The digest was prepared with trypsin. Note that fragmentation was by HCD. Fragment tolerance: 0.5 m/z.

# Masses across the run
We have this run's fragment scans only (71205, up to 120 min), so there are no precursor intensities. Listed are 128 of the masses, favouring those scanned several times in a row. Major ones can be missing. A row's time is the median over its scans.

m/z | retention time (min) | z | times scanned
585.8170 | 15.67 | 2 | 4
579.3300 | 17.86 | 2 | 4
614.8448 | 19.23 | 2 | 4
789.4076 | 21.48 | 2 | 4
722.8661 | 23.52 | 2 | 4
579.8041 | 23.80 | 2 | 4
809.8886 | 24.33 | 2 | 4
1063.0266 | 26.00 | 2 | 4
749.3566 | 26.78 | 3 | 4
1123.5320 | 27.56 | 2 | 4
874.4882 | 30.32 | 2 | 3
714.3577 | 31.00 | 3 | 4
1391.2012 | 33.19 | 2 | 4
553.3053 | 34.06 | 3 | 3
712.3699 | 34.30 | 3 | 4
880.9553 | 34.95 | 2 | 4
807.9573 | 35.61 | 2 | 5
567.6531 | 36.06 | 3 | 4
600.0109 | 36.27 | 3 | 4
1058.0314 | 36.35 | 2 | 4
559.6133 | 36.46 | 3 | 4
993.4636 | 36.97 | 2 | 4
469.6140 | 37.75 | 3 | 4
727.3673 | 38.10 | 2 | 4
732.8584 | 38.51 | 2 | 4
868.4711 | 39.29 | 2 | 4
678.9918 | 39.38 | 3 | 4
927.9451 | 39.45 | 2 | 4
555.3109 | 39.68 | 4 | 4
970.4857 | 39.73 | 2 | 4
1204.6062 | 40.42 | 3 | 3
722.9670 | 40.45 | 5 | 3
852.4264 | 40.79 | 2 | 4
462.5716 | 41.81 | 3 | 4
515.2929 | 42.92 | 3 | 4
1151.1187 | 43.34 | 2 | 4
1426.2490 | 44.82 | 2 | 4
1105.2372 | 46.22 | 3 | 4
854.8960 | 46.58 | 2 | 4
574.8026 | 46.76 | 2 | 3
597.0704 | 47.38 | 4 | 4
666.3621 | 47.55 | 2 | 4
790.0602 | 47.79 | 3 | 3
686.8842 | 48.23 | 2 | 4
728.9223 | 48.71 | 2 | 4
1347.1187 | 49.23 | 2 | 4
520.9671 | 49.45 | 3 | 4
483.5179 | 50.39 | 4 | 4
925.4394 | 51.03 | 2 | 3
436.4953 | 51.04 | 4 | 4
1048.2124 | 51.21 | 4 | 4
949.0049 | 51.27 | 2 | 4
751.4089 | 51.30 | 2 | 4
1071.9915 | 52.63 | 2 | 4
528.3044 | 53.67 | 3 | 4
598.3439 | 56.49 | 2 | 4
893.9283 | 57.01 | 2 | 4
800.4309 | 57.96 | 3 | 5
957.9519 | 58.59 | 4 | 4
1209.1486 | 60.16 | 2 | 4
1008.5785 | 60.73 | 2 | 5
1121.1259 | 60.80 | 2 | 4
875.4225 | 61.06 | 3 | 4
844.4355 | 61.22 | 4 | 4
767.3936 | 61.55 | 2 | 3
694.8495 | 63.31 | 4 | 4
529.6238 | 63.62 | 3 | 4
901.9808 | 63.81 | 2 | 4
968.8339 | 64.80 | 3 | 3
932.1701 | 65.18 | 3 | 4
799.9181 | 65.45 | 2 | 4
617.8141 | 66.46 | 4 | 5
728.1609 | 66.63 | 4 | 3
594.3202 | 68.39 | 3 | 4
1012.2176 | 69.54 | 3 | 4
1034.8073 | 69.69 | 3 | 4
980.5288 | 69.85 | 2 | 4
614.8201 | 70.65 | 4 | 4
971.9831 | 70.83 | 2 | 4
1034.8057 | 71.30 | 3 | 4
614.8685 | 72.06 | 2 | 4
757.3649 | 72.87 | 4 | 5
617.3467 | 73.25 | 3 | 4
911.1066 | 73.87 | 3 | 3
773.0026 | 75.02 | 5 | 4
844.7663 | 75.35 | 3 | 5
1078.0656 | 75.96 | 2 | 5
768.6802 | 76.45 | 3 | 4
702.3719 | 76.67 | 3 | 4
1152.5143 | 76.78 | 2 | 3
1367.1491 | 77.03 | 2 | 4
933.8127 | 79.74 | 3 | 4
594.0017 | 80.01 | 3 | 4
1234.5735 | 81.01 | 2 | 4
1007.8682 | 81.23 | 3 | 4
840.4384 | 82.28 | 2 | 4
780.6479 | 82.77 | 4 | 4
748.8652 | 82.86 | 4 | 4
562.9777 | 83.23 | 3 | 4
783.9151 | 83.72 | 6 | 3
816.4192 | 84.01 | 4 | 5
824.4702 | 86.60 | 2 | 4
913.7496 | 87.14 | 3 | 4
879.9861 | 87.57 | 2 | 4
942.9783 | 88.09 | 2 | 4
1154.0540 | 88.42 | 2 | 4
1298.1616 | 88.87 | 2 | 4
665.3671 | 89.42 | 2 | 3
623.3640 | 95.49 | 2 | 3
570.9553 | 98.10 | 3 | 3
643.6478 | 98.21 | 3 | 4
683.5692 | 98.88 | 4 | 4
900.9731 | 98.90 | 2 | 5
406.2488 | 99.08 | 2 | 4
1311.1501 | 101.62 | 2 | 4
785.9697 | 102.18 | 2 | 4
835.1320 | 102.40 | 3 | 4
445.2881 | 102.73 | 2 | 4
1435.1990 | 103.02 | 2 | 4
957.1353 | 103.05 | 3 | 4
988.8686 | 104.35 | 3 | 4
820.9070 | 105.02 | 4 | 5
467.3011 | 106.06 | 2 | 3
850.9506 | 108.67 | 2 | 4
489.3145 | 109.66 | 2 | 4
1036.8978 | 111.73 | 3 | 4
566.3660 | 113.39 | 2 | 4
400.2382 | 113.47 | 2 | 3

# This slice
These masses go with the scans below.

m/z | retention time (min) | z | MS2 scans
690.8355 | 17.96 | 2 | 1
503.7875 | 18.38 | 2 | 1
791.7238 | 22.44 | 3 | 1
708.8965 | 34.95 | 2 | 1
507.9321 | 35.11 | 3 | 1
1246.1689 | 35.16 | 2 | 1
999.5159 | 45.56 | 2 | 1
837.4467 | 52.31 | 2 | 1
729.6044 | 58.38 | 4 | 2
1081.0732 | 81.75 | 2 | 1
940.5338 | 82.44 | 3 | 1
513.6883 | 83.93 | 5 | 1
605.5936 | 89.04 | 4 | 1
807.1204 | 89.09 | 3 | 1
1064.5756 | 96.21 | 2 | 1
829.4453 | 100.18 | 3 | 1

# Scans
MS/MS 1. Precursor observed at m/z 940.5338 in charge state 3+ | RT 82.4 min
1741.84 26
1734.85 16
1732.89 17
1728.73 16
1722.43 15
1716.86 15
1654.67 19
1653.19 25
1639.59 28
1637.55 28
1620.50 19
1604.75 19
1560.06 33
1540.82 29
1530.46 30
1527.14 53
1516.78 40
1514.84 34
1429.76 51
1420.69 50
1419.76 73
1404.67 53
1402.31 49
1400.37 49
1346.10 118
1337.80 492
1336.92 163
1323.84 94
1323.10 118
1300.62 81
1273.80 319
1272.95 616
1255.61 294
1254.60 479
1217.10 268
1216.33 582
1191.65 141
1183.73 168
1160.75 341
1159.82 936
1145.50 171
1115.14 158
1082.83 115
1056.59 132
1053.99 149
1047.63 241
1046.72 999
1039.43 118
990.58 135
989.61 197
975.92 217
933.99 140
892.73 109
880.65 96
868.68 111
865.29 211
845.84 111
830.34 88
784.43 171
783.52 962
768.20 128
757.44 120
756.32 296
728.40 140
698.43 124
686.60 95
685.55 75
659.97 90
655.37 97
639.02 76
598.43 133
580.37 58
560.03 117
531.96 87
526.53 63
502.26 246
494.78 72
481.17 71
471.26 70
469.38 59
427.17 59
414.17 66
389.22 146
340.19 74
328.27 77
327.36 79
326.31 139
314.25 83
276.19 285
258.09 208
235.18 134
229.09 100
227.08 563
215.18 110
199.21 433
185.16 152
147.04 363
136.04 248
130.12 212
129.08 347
Peptide call: IIVIDVSENRDERLVLINPELLEK
Estimated confidence: probable
Fragment matches:
y1-H2O	129.08
y1	147.04
a2	199.21
b2	227.08
y2-H2O	258.09
y2	276.19
b3	326.31
y3	389.22
y4	502.26
y6	728.40
y19 3+	756.32
y13 2+	783.52
y22 3+	865.29
y16 2+	975.92
b17 2+	989.61
b18 2+	1046.72
b20 2+	1159.82
b21 2+	1216.33
b11	1254.60
b11 isotope	1255.61
b22 2+	1272.95
y12-NH3	1419.76
y12-NH3 isotope	1420.69
b15-NH3	1734.85

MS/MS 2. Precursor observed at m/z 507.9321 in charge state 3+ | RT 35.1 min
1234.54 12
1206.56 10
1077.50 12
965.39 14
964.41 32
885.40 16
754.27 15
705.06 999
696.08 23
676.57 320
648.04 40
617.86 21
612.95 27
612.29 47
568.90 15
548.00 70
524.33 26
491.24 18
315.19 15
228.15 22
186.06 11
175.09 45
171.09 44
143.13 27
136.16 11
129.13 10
Peptide call: LGGAEIARTEWYR
Estimated confidence: secure
Fragment matches:
a2	143.13
b2	171.09
y1	175.09
b3	228.15
y3	524.33
y8 2+	548.00
y10 2+	648.04
y11 2+	676.57
y12 2+	705.06
y7-NH3	964.41
y7-NH3 isotope	965.39

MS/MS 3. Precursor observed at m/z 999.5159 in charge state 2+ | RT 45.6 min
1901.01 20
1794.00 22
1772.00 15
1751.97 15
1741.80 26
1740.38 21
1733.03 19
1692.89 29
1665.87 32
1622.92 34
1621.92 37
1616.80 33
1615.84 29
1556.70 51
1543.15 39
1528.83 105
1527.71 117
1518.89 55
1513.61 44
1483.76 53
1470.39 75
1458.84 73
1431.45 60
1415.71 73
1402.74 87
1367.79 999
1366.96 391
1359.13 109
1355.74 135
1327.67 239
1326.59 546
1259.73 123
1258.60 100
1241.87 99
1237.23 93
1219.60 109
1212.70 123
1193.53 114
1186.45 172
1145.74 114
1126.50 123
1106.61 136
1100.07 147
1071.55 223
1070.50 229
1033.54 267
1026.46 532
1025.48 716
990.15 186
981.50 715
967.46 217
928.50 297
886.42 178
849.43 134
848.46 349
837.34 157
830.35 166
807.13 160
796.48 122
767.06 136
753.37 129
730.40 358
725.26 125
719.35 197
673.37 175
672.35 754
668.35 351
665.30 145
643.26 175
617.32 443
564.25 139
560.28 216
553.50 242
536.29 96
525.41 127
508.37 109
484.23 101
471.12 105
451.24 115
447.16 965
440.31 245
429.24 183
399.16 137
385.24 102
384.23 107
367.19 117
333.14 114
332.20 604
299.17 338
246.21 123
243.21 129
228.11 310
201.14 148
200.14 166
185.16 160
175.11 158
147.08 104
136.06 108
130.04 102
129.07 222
Peptide call: VGTGRGDAVDIAVDPIEGTR
Estimated confidence: probable
Fragment matches:
a2	129.07
y1	175.11
b5	471.12
b7	643.26
y6	672.35
y6 isotope	673.37
b9-NH3	796.48
y8	886.42
b10	928.50
y10	1070.50
b13-H2O	1193.53
b14	1326.59
b14 isotope	1327.67
y13	1355.74
b16-H2O	1518.89
y15	1527.71
y15 isotope	1528.83

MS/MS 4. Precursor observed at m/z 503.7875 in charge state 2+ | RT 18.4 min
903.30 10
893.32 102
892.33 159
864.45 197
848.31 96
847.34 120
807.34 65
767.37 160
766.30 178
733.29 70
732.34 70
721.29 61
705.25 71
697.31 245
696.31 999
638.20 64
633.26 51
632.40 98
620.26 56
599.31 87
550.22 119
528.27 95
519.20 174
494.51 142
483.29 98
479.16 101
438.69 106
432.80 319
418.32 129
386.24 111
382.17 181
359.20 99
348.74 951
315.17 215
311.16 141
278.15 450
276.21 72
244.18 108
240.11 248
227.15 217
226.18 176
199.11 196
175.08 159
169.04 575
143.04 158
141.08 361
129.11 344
Peptide call: AAPAPAAAAPKA
Estimated confidence: secure
Fragment matches:
b2	143.04
b3	240.11
b4	311.16
y3	315.17
y8 2+	348.74
y4	386.24
y10 2+	432.80
b6	479.16
y6	528.27
b7	550.22
y7	599.31
y8	696.31
y8 isotope	697.31
y9	767.37
y10	864.45

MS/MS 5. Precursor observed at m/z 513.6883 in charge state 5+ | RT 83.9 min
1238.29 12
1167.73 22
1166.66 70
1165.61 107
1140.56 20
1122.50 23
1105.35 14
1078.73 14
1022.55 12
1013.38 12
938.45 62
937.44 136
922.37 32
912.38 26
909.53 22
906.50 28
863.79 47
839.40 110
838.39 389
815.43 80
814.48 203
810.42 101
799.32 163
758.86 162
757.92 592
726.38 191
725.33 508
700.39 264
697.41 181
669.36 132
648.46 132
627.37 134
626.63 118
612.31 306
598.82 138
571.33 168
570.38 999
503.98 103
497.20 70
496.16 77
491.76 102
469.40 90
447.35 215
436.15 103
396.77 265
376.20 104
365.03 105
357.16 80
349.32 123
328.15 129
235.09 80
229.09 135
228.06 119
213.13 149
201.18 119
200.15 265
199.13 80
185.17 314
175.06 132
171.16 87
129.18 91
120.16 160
Peptide call: LRDLGGLIVIDFIDMTPVRHQR
Estimated confidence: secure
Fragment matches:
y1	175.06
a3	357.16
y6 2+	396.77
y7 2+	447.35
b9 2+	469.40
y9 2+	570.38
b6	612.31
y11 2+	700.39
b7	725.33
b7 isotope	726.38
y12 2+	757.92
a8	810.42
y13 2+	814.48
b8	838.39
b8 isotope	839.40
y14 2+	863.79
a9	909.53
b9	937.44
b9 isotope	938.45
b11	1165.61
b11 isotope	1166.66

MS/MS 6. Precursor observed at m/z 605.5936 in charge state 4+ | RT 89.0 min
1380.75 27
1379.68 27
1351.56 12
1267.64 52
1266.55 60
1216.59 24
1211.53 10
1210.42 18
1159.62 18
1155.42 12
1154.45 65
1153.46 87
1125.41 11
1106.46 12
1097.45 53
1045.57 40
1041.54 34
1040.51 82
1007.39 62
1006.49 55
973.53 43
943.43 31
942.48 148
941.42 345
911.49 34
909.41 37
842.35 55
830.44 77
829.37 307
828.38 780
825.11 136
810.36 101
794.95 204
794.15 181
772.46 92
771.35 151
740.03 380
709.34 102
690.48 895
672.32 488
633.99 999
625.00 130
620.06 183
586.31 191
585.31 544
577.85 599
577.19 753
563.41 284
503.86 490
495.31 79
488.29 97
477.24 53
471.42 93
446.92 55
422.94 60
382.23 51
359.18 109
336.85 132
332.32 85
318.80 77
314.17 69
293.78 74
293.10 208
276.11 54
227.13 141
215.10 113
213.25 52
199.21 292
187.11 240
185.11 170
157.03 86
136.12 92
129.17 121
Peptide call: ERHQIVENFLLVLGVSPEIAR
Estimated confidence: secure
Fragment matches:
y1-H2O	157.03
b4 2+	276.11
y5 2+	293.10
y6 2+	336.85
y3	359.18
b6 2+	382.23
b7 2+	446.92
y9 2+	471.42
y4	488.29
b8 2+	503.86
y11 2+ or b9 2+	577.19
y5	585.31
y5 isotope	586.31
b10-H2O 2+ or y12-H2O 2+	625.00
y12 2+ or b10 2+	633.99
y6	672.32
b11 2+	690.48
b12 2+	740.03
y7	771.35
y7 isotope	772.46
y8-H2O	810.36
b14 2+	825.11
y8	828.38
y8 isotope	829.37
y9	941.42
y9 isotope	942.48
b8	1006.49
y10	1040.51
y10 isotope	1041.54
b9	1153.46
b9 isotope	1154.45
b10	1266.55
b10 isotope	1267.64
b11	1379.68
b11 isotope	1380.75

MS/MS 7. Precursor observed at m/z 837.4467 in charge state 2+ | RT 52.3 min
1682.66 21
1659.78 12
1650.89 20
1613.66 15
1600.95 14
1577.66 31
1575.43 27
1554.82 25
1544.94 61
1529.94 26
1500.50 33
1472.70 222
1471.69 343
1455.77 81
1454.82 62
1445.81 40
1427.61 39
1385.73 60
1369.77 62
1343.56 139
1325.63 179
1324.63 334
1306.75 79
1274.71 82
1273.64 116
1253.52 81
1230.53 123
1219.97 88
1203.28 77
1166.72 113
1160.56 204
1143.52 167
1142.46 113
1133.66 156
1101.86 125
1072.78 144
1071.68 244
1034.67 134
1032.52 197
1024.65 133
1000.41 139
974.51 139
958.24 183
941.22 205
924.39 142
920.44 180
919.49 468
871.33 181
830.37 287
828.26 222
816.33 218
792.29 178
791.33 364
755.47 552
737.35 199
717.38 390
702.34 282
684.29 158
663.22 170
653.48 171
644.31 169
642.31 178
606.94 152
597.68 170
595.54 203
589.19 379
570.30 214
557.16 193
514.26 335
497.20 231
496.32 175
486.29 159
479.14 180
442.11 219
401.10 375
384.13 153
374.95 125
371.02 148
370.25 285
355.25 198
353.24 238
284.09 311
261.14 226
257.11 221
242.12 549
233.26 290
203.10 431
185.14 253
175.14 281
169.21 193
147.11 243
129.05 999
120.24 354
Peptide call: GSQQLQLKPGESAFIA
Estimated confidence: secure
Fragment matches:
Imm-F	120.24
y2-H2O	185.14
y2	203.10
b4-NH3	384.13
b4	401.10
a5	486.29
b5-NH3	497.20
b5	514.26
b6	642.31
b7-H2O	737.35
b7	755.47
y8	791.33
y8 isotope	792.29
precursor-H2O 2+	828.26
y9	919.49
y9 isotope	920.44
y10	1032.52
y11-NH3	1143.52
y11	1160.56
b11	1166.72
b12	1253.52
y12	1273.64
y12 isotope	1274.71
b13-H2O	1306.75
b13	1324.63
b13 isotope	1325.63
b14-NH3	1454.82
b14	1471.69
b14 isotope	1472.70
y14	1529.94

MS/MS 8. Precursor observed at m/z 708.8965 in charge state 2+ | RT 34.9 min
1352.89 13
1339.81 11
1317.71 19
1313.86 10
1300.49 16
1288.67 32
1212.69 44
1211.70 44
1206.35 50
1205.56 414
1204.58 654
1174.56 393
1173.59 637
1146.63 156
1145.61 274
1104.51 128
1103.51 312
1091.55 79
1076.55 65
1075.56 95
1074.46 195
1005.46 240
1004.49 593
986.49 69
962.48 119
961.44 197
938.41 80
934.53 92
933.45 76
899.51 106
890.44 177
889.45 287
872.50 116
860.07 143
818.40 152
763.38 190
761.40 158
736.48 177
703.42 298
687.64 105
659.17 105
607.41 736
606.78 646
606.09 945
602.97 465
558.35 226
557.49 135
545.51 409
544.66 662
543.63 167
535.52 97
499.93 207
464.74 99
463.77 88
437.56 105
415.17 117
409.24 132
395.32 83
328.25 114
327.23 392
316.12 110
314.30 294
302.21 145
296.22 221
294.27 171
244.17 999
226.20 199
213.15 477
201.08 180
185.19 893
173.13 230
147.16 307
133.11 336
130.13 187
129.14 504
Peptide call: VITVDADGRFVPK
Estimated confidence: secure
Fragment matches:
y1-H2O	129.14
y1	147.16
a2	185.19
b2	213.15
y2-H2O	226.20
y2	244.17
b3-H2O	296.22
b3	314.30
b4-H2O	395.32
y11 2+	602.97
y6	703.42
y7	818.40
y8	889.45
y8 isotope	890.44
a9	899.51
y9-H2O	986.49
y9	1004.49
y9 isotope	1005.46
b10	1074.46
b10 isotope	1075.56
y10	1103.51
y10 isotope	1104.51
a11	1145.61
b11	1173.59
b11 isotope	1174.56
y11	1204.58
y11 isotope	1205.56
y12	1317.71

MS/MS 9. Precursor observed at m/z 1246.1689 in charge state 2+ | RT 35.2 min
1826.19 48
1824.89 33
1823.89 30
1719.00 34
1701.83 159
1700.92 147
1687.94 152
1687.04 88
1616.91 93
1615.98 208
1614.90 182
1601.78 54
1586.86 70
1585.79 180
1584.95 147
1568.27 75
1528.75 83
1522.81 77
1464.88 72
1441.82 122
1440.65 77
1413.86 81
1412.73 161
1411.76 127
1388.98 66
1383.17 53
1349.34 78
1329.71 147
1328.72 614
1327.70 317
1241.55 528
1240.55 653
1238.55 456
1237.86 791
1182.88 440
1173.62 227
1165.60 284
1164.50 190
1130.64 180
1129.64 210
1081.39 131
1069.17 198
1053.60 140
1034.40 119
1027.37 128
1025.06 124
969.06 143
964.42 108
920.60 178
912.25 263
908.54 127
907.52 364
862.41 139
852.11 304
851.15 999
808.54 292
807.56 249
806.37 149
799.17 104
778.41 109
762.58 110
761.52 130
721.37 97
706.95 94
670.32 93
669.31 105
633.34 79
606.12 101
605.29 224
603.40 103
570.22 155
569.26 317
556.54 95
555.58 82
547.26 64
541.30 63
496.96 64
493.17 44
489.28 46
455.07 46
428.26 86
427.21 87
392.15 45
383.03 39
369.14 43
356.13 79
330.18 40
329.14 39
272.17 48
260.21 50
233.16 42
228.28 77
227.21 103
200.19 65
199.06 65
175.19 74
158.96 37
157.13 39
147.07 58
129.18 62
Peptide call: VQQAELHTGSLPQIQSTALRGEK
Estimated confidence: secure
Fragment matches:
y1-H2O	129.18
y1	147.07
b3	356.13
b4	427.21
y4	489.28
b6	669.31
a7	778.41
b7	806.37
b8	907.52
b8 isotope	908.54
y17 2+	912.25
b9	964.42
b10-NH3	1034.40
b11	1164.50
y12	1327.70
y13	1440.65
y15	1584.95
y15 isotope	1585.79
b16-NH3	1700.92
b16-NH3 isotope	1701.83

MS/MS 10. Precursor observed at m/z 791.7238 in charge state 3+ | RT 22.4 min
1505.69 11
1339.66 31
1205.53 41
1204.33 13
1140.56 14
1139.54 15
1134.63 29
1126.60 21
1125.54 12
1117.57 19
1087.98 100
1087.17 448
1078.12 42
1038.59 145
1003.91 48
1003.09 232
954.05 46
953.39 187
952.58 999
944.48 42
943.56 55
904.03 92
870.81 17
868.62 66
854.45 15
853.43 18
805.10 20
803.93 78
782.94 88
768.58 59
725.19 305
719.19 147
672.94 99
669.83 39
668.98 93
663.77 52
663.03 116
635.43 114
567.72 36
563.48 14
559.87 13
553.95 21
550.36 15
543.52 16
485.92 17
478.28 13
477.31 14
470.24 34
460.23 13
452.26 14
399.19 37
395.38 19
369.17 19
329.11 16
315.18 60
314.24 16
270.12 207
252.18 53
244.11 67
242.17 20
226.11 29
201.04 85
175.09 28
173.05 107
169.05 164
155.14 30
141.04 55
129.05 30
Peptide call: AEPATPAEAAQSDRHSLLEHSR
Estimated confidence: secure
Fragment matches:
a2	173.05
y1	175.09
b2	201.04
y2-H2O	244.11
a3	270.12
y3	399.19
b5	470.24
b12-H2O 2+	553.95
y9 2+	567.72
y17 3+	635.43
y18-H2O 3+	663.03
y11 2+	668.98
y20-H2O 3+	719.19
y20 3+	725.19
y13 2+	768.58
y14 2+	803.93
y15 2+	868.62
y16 2+	904.03
y17-H2O 2+	943.56
y17 2+	952.58
y18 2+	1003.09
y19 2+	1038.59
y20-H2O 2+	1078.12
y20 2+	1087.17
y9	1134.63

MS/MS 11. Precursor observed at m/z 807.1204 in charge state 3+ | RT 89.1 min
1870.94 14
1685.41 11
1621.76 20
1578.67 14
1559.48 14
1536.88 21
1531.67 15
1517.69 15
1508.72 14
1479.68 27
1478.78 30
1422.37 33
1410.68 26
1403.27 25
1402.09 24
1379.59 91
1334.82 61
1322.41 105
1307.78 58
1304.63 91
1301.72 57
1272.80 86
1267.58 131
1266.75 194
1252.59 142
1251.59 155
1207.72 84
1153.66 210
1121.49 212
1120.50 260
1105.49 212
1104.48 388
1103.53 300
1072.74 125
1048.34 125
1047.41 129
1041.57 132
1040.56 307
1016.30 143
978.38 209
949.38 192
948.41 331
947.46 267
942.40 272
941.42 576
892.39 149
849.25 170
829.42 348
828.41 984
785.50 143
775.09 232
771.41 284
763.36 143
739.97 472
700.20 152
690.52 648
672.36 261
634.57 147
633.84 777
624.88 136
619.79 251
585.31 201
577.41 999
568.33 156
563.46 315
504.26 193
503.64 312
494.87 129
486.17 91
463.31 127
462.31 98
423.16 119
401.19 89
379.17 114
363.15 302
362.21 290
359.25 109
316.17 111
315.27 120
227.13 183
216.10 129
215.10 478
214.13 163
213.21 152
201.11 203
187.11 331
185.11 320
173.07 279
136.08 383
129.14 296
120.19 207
Same neutral mass as scan 6, in a different charge state and at about the same time. The peaks in common include scan 6's b12 2+, y3, y5, y6, y7, y8, y9 and y10.
Peptide call: ERHQIVENFLLVLGVSPEIAR
Estimated confidence: secure
Fragment matches:
Imm-F	120.19
y3	359.25
b3	423.16
b8 2+	503.64
y11 2+ or b9 2+	577.41
y5	585.31
b10-H2O 2+ or y12-H2O 2+	624.88
y12 2+ or b10 2+	633.84
y6	672.36
b11 2+	690.52
b12 2+	739.97
b6	763.36
y7	771.41
y8	828.41
y8 isotope	829.42
b7	892.39
y9	941.42
y9 isotope	942.40
y10	1040.56
y10 isotope	1041.57
y11	1153.66
y12	1266.75
y12 isotope	1267.58
b11	1379.59
b12	1478.78
b12 isotope	1479.68

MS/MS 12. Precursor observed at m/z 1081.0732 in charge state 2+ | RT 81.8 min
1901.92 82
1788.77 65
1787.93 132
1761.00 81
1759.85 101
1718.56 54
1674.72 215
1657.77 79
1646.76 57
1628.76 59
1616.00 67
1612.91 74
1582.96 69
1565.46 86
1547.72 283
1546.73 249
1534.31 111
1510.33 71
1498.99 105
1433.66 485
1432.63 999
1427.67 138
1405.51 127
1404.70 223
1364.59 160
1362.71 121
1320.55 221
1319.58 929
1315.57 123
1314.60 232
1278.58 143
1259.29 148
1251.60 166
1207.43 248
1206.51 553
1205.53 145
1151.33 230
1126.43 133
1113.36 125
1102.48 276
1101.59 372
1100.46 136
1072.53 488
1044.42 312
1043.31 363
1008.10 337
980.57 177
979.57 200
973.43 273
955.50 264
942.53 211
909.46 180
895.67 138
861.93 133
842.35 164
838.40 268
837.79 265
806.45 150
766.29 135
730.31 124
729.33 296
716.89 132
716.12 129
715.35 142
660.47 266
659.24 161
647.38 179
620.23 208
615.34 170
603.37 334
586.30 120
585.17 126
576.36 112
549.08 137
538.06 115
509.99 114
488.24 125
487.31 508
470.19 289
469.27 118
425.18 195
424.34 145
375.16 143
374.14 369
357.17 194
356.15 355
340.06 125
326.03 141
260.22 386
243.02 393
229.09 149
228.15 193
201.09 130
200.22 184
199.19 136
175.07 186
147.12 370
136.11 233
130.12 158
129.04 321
Peptide call: (pyro)-QELANARYNYLINQLNIK
Estimated confidence: secure
Fragment matches:
y1-H2O	129.04
Imm-Y	136.11
y1	147.12
y2	260.22
a3	326.03
y3-H2O	356.15
y3	374.14
b4	425.18
y4-H2O	469.27
y4-NH3	470.19
y4	487.31
y4 isotope	488.24
y5	615.34
b11 2+	660.47
y6	729.33
y6 isotope	730.31
b7	766.29
y7	842.35
y8	955.50
b17 2+	1008.10
b9	1043.31
y9-NH3	1101.59
y9-NH3 isotope	1102.48
b10	1206.51
b10 isotope	1207.43
b11	1319.58
b11 isotope	1320.55
b12	1432.63
b12 isotope	1433.66
b13	1546.73
b13 isotope	1547.72
a14	1646.76
b14-NH3	1657.77
b14	1674.72
b15	1787.93
b15 isotope	1788.77
b16	1901.92

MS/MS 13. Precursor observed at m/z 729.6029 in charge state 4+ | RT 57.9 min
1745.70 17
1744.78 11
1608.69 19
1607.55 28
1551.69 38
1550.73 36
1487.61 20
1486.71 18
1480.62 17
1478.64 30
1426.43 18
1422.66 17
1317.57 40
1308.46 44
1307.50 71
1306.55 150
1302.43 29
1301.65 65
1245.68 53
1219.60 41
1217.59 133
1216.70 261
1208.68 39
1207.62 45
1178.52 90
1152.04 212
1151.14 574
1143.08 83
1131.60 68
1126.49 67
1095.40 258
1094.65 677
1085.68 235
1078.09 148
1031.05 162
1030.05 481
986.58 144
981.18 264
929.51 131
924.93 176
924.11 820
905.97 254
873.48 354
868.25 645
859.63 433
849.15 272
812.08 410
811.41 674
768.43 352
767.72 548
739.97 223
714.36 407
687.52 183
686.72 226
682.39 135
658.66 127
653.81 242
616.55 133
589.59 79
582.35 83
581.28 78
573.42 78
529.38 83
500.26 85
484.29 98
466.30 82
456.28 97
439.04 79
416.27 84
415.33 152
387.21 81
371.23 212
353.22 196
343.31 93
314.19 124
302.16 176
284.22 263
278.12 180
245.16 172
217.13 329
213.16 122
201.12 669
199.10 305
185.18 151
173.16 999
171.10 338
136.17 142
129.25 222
Peptide call: SIIGLMIESNIHEGN(deam)QSSEQPRSEMK
Estimated confidence: probable
Not ruled out: SIIGLMIESNIHEGNQ(deam)SSEQPRSEMK (outside chance)
Fragment matches under the best match:
y1-H2O	129.25
a2	173.16
b2	201.12
y2	278.12
b3	314.19
a4	343.31
b4-H2O	353.22
b4	371.23
a5	456.28
b5-H2O	466.30
b5	484.29
y15 3+	582.35
y10 2+	589.59
y11 2+	653.81
y13 2+	739.97
y20 3+	767.72
y21 3+	811.41
y22 3+	849.15
y23 3+	868.25
y24 3+	905.97
b25 3+	924.11
y16 2+	929.51
y17 2+	986.58
y18 2+	1030.05
y19 2+	1094.65
y20 2+	1151.14
y10	1178.52
y21-H2O 2+	1207.62
y21 2+	1216.70
y23 2+	1301.65
y11	1306.55
y11 isotope	1307.50
y13	1478.64
y14	1607.55
y14 isotope	1608.69
y15	1744.78

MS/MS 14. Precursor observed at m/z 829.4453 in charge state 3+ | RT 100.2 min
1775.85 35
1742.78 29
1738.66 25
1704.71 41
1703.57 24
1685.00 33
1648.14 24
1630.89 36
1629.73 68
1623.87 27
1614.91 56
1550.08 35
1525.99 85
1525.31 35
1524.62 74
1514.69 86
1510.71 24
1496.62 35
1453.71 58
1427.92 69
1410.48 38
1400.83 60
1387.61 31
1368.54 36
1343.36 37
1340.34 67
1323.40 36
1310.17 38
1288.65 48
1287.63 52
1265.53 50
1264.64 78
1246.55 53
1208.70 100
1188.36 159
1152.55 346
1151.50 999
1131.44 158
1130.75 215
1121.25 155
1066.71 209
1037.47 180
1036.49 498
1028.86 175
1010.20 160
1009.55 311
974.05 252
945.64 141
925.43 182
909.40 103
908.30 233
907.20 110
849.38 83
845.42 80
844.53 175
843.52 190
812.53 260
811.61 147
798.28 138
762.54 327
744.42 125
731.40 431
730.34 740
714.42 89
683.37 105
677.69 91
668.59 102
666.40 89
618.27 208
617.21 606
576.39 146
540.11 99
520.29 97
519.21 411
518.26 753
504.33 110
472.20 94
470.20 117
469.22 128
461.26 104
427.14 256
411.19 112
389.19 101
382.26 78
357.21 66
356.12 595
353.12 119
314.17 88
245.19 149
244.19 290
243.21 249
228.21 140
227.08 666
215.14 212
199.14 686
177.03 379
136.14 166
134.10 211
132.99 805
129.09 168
Peptide call: ILELAGFLDSYIPEPERAIDKP
Estimated confidence: secure
Fragment matches:
Imm-Y	136.14
a2	199.14
b2	227.08
y2	244.19
b3	356.12
b3 isotope	357.21
b4	469.22
y4	472.20
b5	540.11
y10 2+	576.39
b12 2+	668.59
y12 2+	714.42
b7	744.42
y8	925.43
y16 2+	945.64
y17 2+	974.05
y18 2+	1009.55
y9-H2O	1036.49
y9-H2O isotope	1037.47
y20 2+	1130.75
y10	1151.50
y10 isotope	1152.55
y11-H2O	1246.55
y11	1264.64
y11 isotope	1265.53
y12	1427.92
y13-H2O	1496.62
y13	1514.69
y14	1629.73
y14 isotope	1630.89
y15	1742.78

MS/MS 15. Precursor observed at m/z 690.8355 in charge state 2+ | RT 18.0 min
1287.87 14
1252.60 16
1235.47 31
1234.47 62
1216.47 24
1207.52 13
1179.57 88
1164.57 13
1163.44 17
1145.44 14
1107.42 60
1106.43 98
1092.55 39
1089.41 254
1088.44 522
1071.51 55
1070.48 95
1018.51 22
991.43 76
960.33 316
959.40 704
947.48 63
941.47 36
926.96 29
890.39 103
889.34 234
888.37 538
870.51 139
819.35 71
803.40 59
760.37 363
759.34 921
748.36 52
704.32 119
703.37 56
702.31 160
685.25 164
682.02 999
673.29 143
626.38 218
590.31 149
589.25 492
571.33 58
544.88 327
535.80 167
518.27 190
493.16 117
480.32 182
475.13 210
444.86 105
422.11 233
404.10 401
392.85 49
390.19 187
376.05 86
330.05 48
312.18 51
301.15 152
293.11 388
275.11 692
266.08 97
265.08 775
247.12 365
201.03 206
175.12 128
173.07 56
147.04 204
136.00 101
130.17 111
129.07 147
Peptide call: no peptide assigned

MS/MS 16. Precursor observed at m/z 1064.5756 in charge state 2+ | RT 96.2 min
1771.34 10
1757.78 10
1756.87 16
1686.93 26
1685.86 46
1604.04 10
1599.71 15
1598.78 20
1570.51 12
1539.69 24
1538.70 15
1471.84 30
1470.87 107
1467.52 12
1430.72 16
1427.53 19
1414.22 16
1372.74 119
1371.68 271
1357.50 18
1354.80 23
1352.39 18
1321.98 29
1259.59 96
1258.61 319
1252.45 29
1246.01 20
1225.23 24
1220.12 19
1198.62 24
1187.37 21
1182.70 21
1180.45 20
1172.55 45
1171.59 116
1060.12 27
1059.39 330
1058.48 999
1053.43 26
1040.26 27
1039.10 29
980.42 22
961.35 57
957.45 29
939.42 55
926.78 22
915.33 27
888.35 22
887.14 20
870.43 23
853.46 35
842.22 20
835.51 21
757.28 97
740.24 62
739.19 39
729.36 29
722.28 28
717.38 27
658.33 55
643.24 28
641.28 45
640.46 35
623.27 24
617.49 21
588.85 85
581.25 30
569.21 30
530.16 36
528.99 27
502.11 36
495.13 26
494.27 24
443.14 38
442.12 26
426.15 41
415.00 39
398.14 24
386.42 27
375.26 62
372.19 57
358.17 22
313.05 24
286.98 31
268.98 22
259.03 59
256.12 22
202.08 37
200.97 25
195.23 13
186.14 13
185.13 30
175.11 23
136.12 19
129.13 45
Peptide call: NSGLASQVISLPPFQVDLSR
Estimated confidence: uncertain
Not ruled out: NSGLASQVISIPPFQVDLSR (uncertain)
Fragment matches under the best match:
y1	175.11
b2-NH3	185.13
b2	202.08
b3	259.03
y3-NH3	358.17
b4	372.19
y3	375.26
b5-NH3	426.15
b5	443.14
a6	502.11
b6	530.16
b7-NH3	641.28
b7	658.33
y6	717.38
a8	729.36
b8-NH3	740.24
b8	757.28
b9-NH3	853.46
b9	870.43
b10-H2O	939.42
b10	957.45
y8	961.35
b11-NH3	1053.43
y9	1058.48
y9 isotope	1059.39
y10	1171.59
y10 isotope	1172.55
y11	1258.61
y11 isotope	1259.59
y12	1371.68
y12 isotope	1372.74
y13	1470.87
y13 isotope	1471.84
b15	1539.69
y14	1598.78
y14 isotope	1599.71
y15	1685.86
y15 isotope	1686.93

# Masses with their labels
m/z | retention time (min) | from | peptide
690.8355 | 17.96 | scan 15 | unlabelled
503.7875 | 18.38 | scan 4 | AAPAPAAAAPKA
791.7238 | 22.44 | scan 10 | AEPATPAEAAQSDRHSLLEHSR
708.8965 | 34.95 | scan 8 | VITVDADGRFVPK
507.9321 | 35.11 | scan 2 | LGGAEIARTEWYR
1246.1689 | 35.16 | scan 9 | VQQAELHTGSLPQIQSTALRGEK
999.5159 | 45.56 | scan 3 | VGTGRGDAVDIAVDPIEGTR
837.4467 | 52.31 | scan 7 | GSQQLQLKPGESAFIA
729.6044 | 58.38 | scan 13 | SIIGLMIESNIHEGN(deam)QSSEQPRSEMK (site uncertain)
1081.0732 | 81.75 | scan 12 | (pyro)-QELANARYNYLINQLNIK
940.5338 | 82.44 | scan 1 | IIVIDVSENRDERLVLINPELLEK
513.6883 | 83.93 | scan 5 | LRDLGGLIVIDFIDMTPVRHQR
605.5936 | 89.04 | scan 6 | ERHQIVENFLLVLGVSPEIAR
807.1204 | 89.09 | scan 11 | ERHQIVENFLLVLGVSPEIAR
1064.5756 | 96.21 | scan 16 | NSGLASQVISLPPFQVDLSR (I or L uncertain)
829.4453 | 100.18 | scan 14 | ILELAGFLDSYIPEPERAIDKP